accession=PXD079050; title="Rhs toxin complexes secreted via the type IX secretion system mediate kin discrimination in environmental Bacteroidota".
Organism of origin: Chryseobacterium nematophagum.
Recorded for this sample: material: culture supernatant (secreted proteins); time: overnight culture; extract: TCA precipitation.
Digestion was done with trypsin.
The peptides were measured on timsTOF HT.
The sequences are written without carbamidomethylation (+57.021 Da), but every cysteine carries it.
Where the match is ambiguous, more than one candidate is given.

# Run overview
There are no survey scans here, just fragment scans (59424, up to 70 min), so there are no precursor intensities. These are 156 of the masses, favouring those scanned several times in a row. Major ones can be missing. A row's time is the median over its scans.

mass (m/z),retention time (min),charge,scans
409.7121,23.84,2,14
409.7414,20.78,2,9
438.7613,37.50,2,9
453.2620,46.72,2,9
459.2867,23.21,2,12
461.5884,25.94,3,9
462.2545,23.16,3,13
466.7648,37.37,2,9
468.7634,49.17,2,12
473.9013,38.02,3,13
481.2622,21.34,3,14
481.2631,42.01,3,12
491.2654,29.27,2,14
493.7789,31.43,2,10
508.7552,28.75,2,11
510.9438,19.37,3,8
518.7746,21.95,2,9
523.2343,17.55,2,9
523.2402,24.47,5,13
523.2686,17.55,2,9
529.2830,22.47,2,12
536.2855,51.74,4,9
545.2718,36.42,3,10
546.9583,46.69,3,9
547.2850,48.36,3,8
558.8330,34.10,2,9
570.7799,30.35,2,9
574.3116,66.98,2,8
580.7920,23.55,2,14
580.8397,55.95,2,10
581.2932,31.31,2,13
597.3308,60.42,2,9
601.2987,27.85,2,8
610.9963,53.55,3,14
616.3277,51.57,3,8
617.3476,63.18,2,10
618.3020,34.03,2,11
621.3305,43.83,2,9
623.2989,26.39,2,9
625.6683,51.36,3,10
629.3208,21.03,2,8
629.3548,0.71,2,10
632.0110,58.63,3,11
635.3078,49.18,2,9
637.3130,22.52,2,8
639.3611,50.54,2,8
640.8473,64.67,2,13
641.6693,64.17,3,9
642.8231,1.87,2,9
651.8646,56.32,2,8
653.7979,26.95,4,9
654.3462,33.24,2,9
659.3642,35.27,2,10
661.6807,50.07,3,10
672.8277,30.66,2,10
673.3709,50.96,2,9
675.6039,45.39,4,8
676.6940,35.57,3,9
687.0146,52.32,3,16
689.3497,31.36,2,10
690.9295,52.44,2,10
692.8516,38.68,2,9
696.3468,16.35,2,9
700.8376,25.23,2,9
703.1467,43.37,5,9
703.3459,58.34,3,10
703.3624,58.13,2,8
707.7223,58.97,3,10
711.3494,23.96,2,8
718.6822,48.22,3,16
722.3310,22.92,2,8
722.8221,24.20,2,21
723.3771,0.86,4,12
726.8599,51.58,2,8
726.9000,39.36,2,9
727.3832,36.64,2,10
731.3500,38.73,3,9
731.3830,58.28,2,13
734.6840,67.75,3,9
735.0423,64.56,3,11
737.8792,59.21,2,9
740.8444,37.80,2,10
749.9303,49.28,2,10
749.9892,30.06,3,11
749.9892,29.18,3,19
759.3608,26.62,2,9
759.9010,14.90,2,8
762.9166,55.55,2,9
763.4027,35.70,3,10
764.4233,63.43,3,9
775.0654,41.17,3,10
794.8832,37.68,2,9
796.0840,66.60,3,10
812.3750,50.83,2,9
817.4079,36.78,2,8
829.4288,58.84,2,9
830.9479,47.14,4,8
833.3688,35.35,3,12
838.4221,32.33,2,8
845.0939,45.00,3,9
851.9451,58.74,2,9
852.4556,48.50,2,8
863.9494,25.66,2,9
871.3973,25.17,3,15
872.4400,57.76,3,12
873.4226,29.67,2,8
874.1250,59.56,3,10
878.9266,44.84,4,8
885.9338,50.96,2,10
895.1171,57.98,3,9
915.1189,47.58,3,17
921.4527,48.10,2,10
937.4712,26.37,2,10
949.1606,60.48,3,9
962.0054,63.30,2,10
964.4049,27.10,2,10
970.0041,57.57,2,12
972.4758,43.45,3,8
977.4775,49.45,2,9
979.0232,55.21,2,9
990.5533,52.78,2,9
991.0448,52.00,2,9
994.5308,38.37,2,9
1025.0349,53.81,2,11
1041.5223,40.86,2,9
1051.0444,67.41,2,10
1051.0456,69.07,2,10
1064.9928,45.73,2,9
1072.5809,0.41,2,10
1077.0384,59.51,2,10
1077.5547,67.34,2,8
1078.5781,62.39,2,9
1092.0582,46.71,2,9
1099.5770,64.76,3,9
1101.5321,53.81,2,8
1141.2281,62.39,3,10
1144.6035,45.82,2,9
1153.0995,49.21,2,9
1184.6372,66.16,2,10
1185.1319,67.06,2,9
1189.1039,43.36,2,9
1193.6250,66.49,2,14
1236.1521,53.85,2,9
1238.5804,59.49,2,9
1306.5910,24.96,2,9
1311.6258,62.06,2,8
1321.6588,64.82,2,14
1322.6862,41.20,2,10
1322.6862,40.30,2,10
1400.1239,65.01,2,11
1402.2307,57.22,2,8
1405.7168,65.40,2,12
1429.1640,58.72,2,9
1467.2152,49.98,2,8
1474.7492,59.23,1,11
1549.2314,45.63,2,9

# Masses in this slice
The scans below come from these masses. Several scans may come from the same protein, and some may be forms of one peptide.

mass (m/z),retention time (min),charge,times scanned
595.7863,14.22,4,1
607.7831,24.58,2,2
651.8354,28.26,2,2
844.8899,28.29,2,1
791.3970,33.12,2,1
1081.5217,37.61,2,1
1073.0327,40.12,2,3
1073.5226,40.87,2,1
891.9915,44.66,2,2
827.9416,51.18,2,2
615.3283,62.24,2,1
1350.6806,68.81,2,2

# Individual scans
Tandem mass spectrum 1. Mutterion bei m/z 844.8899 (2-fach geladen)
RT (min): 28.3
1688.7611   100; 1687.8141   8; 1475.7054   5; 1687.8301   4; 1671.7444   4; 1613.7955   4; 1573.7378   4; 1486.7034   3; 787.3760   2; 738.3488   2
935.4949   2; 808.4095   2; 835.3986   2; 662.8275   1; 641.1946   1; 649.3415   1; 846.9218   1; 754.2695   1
Fragment matches:
  649.3415 y6+
  935.4949 y9+ +KGT
  1486.7034 y13+
  1573.7378 y14+ +S
  787.3760 y14++
  641.1946 b5+
  754.2695 b6+ +L
  1688.7611 precursor+
Best candidate: DSYCDLKGTSGPNFK
Confidence in the match: 90%
Protein: Alkyl hydroperoxide reductase (D1632_09665, A0A3M7LCQ6)

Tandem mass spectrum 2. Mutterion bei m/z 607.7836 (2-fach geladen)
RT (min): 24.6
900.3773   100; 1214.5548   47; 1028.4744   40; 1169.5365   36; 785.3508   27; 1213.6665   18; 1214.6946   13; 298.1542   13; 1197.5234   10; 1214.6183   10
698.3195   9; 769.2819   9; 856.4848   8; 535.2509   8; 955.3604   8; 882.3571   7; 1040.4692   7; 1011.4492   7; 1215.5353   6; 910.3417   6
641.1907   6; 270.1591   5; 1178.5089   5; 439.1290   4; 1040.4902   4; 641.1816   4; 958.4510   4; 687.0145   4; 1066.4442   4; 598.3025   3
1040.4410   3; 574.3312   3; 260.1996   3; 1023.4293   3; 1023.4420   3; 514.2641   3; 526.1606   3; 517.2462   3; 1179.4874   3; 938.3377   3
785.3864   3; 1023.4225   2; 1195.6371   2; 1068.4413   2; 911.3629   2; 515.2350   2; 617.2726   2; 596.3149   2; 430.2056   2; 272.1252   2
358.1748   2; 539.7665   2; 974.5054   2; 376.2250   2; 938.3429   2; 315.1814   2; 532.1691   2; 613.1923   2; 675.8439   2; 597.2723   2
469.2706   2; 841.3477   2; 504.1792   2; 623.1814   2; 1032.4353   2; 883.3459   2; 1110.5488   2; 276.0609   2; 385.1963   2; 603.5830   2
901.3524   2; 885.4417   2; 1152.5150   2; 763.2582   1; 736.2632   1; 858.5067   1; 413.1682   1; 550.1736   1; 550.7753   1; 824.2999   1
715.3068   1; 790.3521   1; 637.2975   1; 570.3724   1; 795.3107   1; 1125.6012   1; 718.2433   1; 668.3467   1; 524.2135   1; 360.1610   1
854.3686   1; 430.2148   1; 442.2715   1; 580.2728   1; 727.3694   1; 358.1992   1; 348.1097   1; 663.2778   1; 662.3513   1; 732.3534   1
Fragment matches:
  260.1996 y2+ +LK
  535.2509 y4+ +CD
  698.3195 y5+ +Y
  785.3508 y6+ +S
  900.3773 y7+ +D
  1028.4744 y8+ +K
  315.1814 b2+ +WK
  430.2056 b3+ +D
  517.2462 b4+ +S
  955.3604 b7+ +YCD
  1068.4413 b8+ +L
  358.1992 y3-NH3+
  882.3571 y7-H2O+
  883.3459 y7-NH3+
  1011.4492 y8-NH3+
  298.1542 b2-NH3+
  663.2778 b5-NH3+
  938.3377 b7-NH3+
  1214.5548 precursor+
  439.1290 internal-YCD
  526.1606 internal-DSYC
Best candidate: WKDSYCDLK
Confidence in the match: 99%
Protein: Alkyl hydroperoxide reductase (D1632_09665, A0A3M7LCQ6)

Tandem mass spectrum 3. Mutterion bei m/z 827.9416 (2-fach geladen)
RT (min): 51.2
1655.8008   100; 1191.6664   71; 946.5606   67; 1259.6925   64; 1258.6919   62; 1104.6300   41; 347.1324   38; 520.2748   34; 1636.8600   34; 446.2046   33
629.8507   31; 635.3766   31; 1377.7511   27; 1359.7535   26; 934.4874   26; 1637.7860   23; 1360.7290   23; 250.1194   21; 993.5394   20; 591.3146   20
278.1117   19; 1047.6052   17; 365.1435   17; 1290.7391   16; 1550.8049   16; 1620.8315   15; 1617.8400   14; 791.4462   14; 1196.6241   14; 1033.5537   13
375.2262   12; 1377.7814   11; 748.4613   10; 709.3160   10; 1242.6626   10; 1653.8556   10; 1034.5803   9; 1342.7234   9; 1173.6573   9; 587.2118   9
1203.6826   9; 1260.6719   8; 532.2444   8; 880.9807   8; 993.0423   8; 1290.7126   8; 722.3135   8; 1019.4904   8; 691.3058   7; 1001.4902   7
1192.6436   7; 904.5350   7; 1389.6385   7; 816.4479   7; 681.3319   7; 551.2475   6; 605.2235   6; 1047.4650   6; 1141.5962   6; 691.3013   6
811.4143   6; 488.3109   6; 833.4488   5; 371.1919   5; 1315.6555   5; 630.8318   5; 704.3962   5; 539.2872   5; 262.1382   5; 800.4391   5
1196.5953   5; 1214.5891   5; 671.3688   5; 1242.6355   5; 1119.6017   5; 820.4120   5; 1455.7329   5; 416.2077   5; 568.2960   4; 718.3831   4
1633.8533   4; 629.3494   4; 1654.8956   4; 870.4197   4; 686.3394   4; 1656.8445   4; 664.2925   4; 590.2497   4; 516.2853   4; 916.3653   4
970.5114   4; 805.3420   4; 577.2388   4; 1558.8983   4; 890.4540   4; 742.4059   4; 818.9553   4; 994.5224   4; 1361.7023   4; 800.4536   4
Fragment matches:
  262.1382 y2+ +DK
  375.2262 y3+ +L
  488.3109 y4+ +L
  635.3766 y5+ +F
  748.4613 y6+ +I
  946.5606 y8+ +PT
  1047.6052 y9+ +T
  1104.6300 y10+ +G
  1191.6664 y11+ +S
  1290.7391 y12+ +V
  1377.7511 y13+ +S
  278.1117 b2+ +NY
  365.1435 b3+ +S
  551.2475 b5+ +VS
  709.3160 b7+ +GT
  1173.6573 y11-H2O+
  1359.7535 y13-H2O+
  1360.7290 y13-NH3+
  347.1324 b3-H2O+
  446.2046 b4-H2O+
  590.2497 b6-H2O+
  691.3058 b7-H2O+
  250.1194 a2+
Best candidate: NYSVSGTPTIFLLDK
Confidence in the match: 99%
Protein: Alkyl hydroperoxide reductase (D1632_09665, A0A3M7LCQ6)

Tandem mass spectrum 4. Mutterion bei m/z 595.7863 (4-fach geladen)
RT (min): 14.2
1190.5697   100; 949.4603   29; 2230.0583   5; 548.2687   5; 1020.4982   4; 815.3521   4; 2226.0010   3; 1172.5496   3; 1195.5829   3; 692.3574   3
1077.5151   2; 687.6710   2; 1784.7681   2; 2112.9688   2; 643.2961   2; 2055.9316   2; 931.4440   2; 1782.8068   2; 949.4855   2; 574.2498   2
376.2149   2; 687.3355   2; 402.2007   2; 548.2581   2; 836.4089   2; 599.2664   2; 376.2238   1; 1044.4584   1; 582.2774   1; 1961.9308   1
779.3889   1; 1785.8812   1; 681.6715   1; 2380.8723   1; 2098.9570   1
Fragment matches: none
Best candidate: no peptide assigned

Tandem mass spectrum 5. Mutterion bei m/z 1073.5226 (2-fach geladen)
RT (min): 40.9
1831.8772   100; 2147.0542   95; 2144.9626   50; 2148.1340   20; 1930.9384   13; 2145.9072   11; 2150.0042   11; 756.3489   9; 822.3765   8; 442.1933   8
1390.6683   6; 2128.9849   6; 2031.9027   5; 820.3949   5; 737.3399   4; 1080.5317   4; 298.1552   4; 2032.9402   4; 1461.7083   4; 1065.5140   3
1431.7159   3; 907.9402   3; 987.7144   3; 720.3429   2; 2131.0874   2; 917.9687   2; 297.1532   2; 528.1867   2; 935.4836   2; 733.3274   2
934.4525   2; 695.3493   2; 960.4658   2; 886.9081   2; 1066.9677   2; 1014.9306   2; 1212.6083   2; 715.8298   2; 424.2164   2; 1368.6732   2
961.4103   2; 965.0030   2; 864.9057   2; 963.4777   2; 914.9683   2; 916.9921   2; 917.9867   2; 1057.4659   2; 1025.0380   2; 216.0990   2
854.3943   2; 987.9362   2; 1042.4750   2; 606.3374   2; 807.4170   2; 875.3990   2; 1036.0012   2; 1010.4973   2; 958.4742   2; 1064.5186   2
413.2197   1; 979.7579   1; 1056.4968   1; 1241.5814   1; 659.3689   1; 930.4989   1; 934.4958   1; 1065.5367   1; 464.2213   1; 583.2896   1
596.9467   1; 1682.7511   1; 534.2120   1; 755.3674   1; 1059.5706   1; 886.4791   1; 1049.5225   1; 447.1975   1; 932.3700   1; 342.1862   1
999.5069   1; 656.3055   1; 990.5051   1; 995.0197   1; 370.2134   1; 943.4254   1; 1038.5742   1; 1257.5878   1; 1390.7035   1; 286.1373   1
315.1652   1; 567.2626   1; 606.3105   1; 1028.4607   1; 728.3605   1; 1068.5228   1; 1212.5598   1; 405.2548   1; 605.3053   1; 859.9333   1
Fragment matches: none
Best candidate: unassigned

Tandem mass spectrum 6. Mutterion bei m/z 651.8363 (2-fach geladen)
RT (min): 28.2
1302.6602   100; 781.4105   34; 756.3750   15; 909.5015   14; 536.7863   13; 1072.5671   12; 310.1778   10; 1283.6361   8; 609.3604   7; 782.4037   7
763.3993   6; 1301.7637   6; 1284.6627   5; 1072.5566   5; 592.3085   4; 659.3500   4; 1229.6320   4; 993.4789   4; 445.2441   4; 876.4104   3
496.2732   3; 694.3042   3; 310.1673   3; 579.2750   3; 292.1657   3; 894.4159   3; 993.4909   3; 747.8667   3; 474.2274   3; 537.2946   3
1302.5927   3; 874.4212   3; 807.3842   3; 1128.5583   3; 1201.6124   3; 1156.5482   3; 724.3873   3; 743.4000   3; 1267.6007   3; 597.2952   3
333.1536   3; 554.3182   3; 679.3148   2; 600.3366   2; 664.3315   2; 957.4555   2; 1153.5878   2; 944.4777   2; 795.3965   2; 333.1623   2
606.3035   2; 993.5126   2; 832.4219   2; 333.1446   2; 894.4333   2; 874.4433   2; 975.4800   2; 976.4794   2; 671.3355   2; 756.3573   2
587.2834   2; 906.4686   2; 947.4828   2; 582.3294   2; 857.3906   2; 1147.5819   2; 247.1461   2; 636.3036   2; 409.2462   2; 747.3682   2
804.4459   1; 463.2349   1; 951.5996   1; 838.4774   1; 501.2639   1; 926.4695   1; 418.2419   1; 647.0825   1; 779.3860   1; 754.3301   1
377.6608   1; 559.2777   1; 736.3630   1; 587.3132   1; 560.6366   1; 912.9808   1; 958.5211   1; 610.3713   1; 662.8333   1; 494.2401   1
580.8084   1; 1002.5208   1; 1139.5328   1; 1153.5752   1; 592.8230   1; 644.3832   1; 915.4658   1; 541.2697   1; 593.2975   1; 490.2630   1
Fragment matches:
  310.1778 y2+ +YK
  409.2462 y3+ +V
  496.2732 y4+ +S
  609.3604 y5+ +L
  724.3873 y6+ +D
  781.4105 y7+ +G
  909.5015 y8+ +K
  1072.5671 y9+ +Y
  536.7863 y9++
  1201.6124 y10+ +E
  579.2750 b5+
  694.3042 b6+ +D
  807.3842 b7+ +L
  894.4159 b8+ +S
  993.4909 b9+ +V
  1156.5482 b10+ +Y
  292.1657 y2-H2O+
  763.3993 y7-H2O+
  592.3085 y10-H2O++
  876.4104 b8-H2O+
  975.4800 b9-H2O+
  1139.5328 b10-NH3+
  1128.5583 a10+
  1302.6602 precursor+
  976.4794 b9-H2O+ iso1
Best candidate: TEYKGDLSVYK
Confidence in the match: 99%
Protein: Alkyl hydroperoxide reductase (D1632_09665, A0A3M7LCQ6)

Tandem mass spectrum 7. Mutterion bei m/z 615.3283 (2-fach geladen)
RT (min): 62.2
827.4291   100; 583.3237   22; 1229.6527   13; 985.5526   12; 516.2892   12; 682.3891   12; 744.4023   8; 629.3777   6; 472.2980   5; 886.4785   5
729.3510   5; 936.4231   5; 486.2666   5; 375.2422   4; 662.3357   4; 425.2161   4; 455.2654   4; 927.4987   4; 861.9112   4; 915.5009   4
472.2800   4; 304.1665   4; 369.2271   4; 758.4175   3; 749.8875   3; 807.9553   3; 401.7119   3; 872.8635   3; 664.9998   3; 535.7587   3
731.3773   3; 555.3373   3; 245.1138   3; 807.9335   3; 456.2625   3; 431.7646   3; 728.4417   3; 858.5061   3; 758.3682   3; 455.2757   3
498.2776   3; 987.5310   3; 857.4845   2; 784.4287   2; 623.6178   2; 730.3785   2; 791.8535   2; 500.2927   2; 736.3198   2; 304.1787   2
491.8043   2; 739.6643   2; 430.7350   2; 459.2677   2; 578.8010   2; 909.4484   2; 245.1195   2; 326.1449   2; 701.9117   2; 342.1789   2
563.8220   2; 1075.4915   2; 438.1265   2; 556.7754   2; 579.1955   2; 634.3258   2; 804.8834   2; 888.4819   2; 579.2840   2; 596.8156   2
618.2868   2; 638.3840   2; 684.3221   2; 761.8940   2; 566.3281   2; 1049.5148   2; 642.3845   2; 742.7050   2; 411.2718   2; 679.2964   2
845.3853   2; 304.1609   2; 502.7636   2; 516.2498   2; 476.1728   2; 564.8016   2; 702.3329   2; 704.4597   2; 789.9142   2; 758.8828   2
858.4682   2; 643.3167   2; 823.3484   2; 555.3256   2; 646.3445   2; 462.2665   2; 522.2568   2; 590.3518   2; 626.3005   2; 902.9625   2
Fragment matches: none
Best candidate: unknown

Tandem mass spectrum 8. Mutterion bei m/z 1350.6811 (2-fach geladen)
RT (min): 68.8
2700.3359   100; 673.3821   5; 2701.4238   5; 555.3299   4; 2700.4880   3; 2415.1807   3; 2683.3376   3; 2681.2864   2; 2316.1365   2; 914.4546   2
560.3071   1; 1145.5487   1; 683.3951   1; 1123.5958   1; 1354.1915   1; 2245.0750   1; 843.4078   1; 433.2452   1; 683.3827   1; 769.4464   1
Fragment matches:
  560.3071 y5+
  673.3821 y6+ +L
  1123.5958 y10+
  2245.0750 y22+
  2316.1365 y23+ +A
  2415.1807 y24+ +V
  555.3299 b5+
  683.3827 b7+ +GA
  843.4078 b8+ +C
  914.4546 b9+ +A
  1145.5487 b12+ +SSG
  2700.3359 precursor+
Best candidate: WVVAVGACASSGGIFDTYSVLQGIDK
Confidence in the match: 90%
Protein: NADH-quinone oxidoreductase subunit B (nuoB, A0A3M7TD26)

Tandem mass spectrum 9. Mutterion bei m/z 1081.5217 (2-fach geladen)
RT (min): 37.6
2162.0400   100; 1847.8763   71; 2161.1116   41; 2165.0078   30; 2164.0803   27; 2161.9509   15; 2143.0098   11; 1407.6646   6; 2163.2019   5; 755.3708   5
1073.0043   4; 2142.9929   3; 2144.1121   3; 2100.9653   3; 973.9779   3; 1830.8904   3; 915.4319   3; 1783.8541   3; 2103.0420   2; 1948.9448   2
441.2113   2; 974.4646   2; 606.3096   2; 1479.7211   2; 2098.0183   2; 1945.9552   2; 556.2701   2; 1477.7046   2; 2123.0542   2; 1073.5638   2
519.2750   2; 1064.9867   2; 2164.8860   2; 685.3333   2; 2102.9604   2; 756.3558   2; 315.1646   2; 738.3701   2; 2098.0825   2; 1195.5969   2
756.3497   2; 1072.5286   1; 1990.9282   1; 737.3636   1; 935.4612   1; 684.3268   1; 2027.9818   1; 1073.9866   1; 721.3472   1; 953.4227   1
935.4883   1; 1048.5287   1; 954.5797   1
Fragment matches:
  519.2750 y5+
  606.3096 y6+ +S
  721.3472 y7+ +D
  935.4612 y9+ +IT
  1195.5969 y11+ +LM(ox)
  1407.6646 y13+ +PD
  1847.8763 y18+
  973.9779 y19++ +V
  315.1646 b3+ +NTV
  556.2701 b6+ +PGS
  684.3268 b7+ +Q
  755.3708 b8+ +A
  915.4319 y18-H2O++
  737.3636 b8-H2O+
  1072.5286 precursor-H2O++
  1073.0043 precursor-NH3++
  2162.0400 precursor+
  441.2113 internal-PGSQA
Best candidate: NTVPGSQAPDLM(ox)ITDSN(deam)GSIK
Confidence in the match: 90%
Protein: Alkyl hydroperoxide reductase (D1632_09665, A0A3M7LCQ6)

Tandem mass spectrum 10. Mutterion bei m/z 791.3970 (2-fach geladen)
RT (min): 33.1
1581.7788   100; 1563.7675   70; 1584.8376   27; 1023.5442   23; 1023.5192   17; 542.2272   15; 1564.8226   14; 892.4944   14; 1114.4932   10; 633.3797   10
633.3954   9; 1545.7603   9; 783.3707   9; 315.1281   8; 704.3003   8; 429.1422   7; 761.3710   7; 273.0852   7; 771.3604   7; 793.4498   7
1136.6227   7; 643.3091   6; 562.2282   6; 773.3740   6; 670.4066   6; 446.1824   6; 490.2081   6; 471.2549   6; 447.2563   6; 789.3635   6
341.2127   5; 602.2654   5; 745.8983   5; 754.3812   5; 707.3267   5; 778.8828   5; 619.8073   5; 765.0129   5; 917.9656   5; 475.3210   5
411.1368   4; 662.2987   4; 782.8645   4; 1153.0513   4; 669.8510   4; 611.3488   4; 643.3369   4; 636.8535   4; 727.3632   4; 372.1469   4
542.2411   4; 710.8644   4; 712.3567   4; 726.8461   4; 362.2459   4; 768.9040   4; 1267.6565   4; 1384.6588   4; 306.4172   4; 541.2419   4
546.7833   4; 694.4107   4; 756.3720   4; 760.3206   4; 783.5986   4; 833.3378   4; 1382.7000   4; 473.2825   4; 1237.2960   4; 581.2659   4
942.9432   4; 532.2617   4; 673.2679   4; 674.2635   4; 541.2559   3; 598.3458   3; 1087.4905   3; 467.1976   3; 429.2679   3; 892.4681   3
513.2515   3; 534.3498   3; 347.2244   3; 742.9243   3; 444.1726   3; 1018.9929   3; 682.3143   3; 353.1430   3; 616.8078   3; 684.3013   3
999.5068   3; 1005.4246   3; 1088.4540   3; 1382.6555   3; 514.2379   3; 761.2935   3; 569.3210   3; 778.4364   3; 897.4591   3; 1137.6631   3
Fragment matches:
  362.2459 y3+ +SKK
  475.3210 y4+ +I
  633.3954 y6+ +GT
  892.4944 y8+ +VC
  1023.5442 y9+ +M
  1136.6227 y10+ +L
  1267.6565 y11+ +M
  1382.7000 y12+ +D
  727.3632 y13++ +A
  315.1281 b3+ +QAD
  789.3635 b7+
  429.1422 b4-NH3+
  541.2419 b5-H2O+
  542.2272 b5-NH3+
  673.2679 b6-NH3+
  771.3604 b7-H2O+
  761.3710 a7+
  1581.7788 precursor+
Best candidate: QADMLMVCGTISKK
Confidence in the match: 99%
Protein: NADH-quinone oxidoreductase subunit B (nuoB, A0A3M7TD26)

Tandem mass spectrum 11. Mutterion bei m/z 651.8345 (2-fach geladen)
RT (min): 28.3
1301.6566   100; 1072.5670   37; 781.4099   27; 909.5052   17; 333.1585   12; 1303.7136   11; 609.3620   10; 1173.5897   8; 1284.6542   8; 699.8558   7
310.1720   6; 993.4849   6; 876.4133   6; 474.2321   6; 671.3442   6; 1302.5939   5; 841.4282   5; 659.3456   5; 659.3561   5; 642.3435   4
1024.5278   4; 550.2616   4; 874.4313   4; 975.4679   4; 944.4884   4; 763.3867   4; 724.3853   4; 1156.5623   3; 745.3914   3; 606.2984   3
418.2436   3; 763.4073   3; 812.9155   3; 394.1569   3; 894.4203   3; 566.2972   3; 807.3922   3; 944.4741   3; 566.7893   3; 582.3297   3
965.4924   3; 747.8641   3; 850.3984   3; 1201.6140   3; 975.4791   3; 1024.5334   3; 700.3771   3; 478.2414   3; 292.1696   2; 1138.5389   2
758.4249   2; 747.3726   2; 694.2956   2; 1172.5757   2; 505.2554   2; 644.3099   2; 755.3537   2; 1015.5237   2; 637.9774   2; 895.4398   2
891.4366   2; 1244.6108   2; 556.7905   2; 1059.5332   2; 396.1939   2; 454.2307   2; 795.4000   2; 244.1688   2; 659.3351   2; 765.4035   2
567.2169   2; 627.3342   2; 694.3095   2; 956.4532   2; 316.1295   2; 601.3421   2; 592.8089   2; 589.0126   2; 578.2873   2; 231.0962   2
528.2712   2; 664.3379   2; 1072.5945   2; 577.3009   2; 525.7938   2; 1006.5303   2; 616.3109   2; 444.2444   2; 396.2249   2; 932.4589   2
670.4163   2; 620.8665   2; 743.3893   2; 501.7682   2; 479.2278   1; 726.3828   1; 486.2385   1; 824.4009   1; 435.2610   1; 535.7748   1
The same precursor as scan 6 and at about the same time. The peaks in common include scan 6's b10+, y2+, y5+, y6+, y7+, y8+, y9+ and y10+.
Fragment matches:
  310.1720 y2+ +YK
  609.3620 y5+ +LSV
  724.3853 y6+ +D
  781.4099 y7+ +G
  909.5052 y8+ +K
  1072.5670 y9+ +Y
  1201.6140 y10+ +E
  231.0962 b2+ +TE
  394.1569 b3+ +Y
  694.3095 b6+ +KGD
  807.3922 b7+ +L
  894.4203 b8+ +S
  993.4849 b9+ +V
  1156.5623 b10+ +Y
  763.4073 y7-H2O+
  528.2712 y9-NH3++
  876.4133 b8-H2O+
  975.4791 b9-H2O+
  1138.5389 b10-H2O+
  965.4924 a9+
Best candidate: TEYKGDLSVYK
Confidence in the match: 99%
Protein: Alkyl hydroperoxide reductase (D1632_09665, A0A3M7LCQ6)

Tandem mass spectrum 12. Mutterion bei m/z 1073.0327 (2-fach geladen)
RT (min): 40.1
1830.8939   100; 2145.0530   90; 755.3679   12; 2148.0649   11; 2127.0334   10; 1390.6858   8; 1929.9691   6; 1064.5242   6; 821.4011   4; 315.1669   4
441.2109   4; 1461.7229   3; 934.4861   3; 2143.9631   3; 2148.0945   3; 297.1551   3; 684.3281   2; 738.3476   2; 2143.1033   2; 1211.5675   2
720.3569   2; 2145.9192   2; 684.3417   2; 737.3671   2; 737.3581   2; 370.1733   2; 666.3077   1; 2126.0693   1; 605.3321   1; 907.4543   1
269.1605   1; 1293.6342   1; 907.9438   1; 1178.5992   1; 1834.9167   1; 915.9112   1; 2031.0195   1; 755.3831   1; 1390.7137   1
Compared with scan 9, this peptide measures about 16.98 Da lighter. Recurring here: that scan's b3+, b7+ and b8+. Moved by the same mass: that scan's y11+ to 1178.5992, y13+ to 1390.6858, y18+ to 1830.8939.
Fragment matches:
  605.3321 y6+
  720.3569 y7+ +D
  821.4011 y8+ +T
  934.4861 y9+ +I
  1178.5992 y11+ +LM
  1293.6342 y12+ +D
  1390.6858 y13+ +P
  1461.7229 y14+ +A
  1830.8939 y18+
  1929.9691 y19+ +V
  2031.0195 y20+ +T
  315.1669 b3+ +NTV
  684.3281 b7+
  755.3679 b8+ +A
  1211.5675 b12+
  297.1551 b3-H2O+
  666.3077 b7-H2O+
  737.3581 b8-H2O+
  738.3476 b8-NH3+
  1064.5242 precursor-NH3++
  2145.0530 precursor+
  370.1733 internal-PGSQ
  441.2109 internal-PGSQA
Best candidate: NTVPGSQAPDLMITDSNGSIK
Confidence in the match: 99%
Protein: Alkyl hydroperoxide reductase (D1632_09665, A0A3M7LCQ6)

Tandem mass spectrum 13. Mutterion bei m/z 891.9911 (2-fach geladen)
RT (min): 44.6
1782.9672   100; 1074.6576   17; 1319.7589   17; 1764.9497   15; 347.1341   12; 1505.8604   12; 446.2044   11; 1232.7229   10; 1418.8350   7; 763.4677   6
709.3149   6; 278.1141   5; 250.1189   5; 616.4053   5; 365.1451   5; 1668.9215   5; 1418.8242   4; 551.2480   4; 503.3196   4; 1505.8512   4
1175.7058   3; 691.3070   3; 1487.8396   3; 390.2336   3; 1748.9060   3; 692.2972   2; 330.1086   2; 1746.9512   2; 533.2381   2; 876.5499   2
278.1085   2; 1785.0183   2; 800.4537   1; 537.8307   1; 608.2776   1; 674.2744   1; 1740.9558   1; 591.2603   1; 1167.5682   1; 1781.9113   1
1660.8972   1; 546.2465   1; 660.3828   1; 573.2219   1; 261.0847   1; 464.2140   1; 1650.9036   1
Relative to scan 3, the neutral mass is about 128.10 Da heavier. Shared peaks include scan 3's b2+, b3+, b5+ and b7+. Moved by the same mass: scan 3's y2+ to 390.2336 (y3+ here), y3+ to 503.3196 (y4+ here), y4+ to 616.4053 (y5+ here), y5+ to 763.4677 (y6+ here), y6+ to 876.5499 (y7+ here).
Fragment matches:
  390.2336 y3+ +DKK
  503.3196 y4+ +L
  616.4053 y5+ +L
  763.4677 y6+ +F
  876.5499 y7+ +I
  1074.6576 y9+ +PT
  537.8307 y9++
  1175.7058 y10+ +T
  1232.7229 y11+ +G
  1319.7589 y12+ +S
  660.3828 y12++
  1418.8242 y13+ +V
  1505.8604 y14+ +S
  1668.9215 y15+ +Y
  278.1141 b2+ +NY
  365.1451 b3+ +S
  464.2140 b4+ +V
  551.2480 b5+ +S
  709.3149 b7+ +GT
  1167.5682 b11+
  1487.8396 y14-H2O+
  1650.9036 y15-H2O+
  261.0847 b2-NH3+
  347.1341 b3-H2O+
  446.2044 b4-H2O+
  533.2381 b5-H2O+
  691.3070 b7-H2O+
  250.1189 a2+
  1782.9672 precursor+
Best candidate: NYSVSGTPTIFLLDKK
Confidence in the match: 99%
Protein: Alkyl hydroperoxide reductase (D1632_09665, A0A3M7LCQ6)

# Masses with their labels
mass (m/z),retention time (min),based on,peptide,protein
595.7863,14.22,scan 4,unlabelled,-
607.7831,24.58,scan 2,WKDSYCDLK,Alkyl hydroperoxide reductase (A0A3M7LCQ6)
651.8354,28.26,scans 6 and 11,TEYKGDLSVYK,Alkyl hydroperoxide reductase (A0A3M7LCQ6)
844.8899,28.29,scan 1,DSYCDLKGTSGPNFK,Alkyl hydroperoxide reductase (A0A3M7LCQ6)
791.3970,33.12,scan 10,QADMLMVCGTISKK,nuoB
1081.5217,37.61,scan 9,NTVPGSQAPDLM(ox)ITDSN(deam)GSIK,Alkyl hydroperoxide reductase (A0A3M7LCQ6)
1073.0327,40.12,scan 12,NTVPGSQAPDLMITDSNGSIK,Alkyl hydroperoxide reductase (A0A3M7LCQ6)
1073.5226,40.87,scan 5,unlabelled,-
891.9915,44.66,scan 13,NYSVSGTPTIFLLDKK,Alkyl hydroperoxide reductase (A0A3M7LCQ6)
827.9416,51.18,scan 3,NYSVSGTPTIFLLDK,Alkyl hydroperoxide reductase (A0A3M7LCQ6)
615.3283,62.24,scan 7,unlabelled,-
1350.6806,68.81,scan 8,WVVAVGACASSGGIFDTYSVLQGIDK,nuoB

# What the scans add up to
- Scans 1, 2, 3, 6, 9, 11, 12 and 13: 6 peptides of Alkyl hydroperoxide reductase (D1632_09665, A0A3M7LCQ6). These scans cover residues 301-332 and 401-433 of its 449 residues.
- Scans 8 and 10: 2 peptides of NADH-quinone oxidoreductase subunit B (nuoB, A0A3M7TD26). These scans cover residues 78-91 and 108-133 of its 186 residues.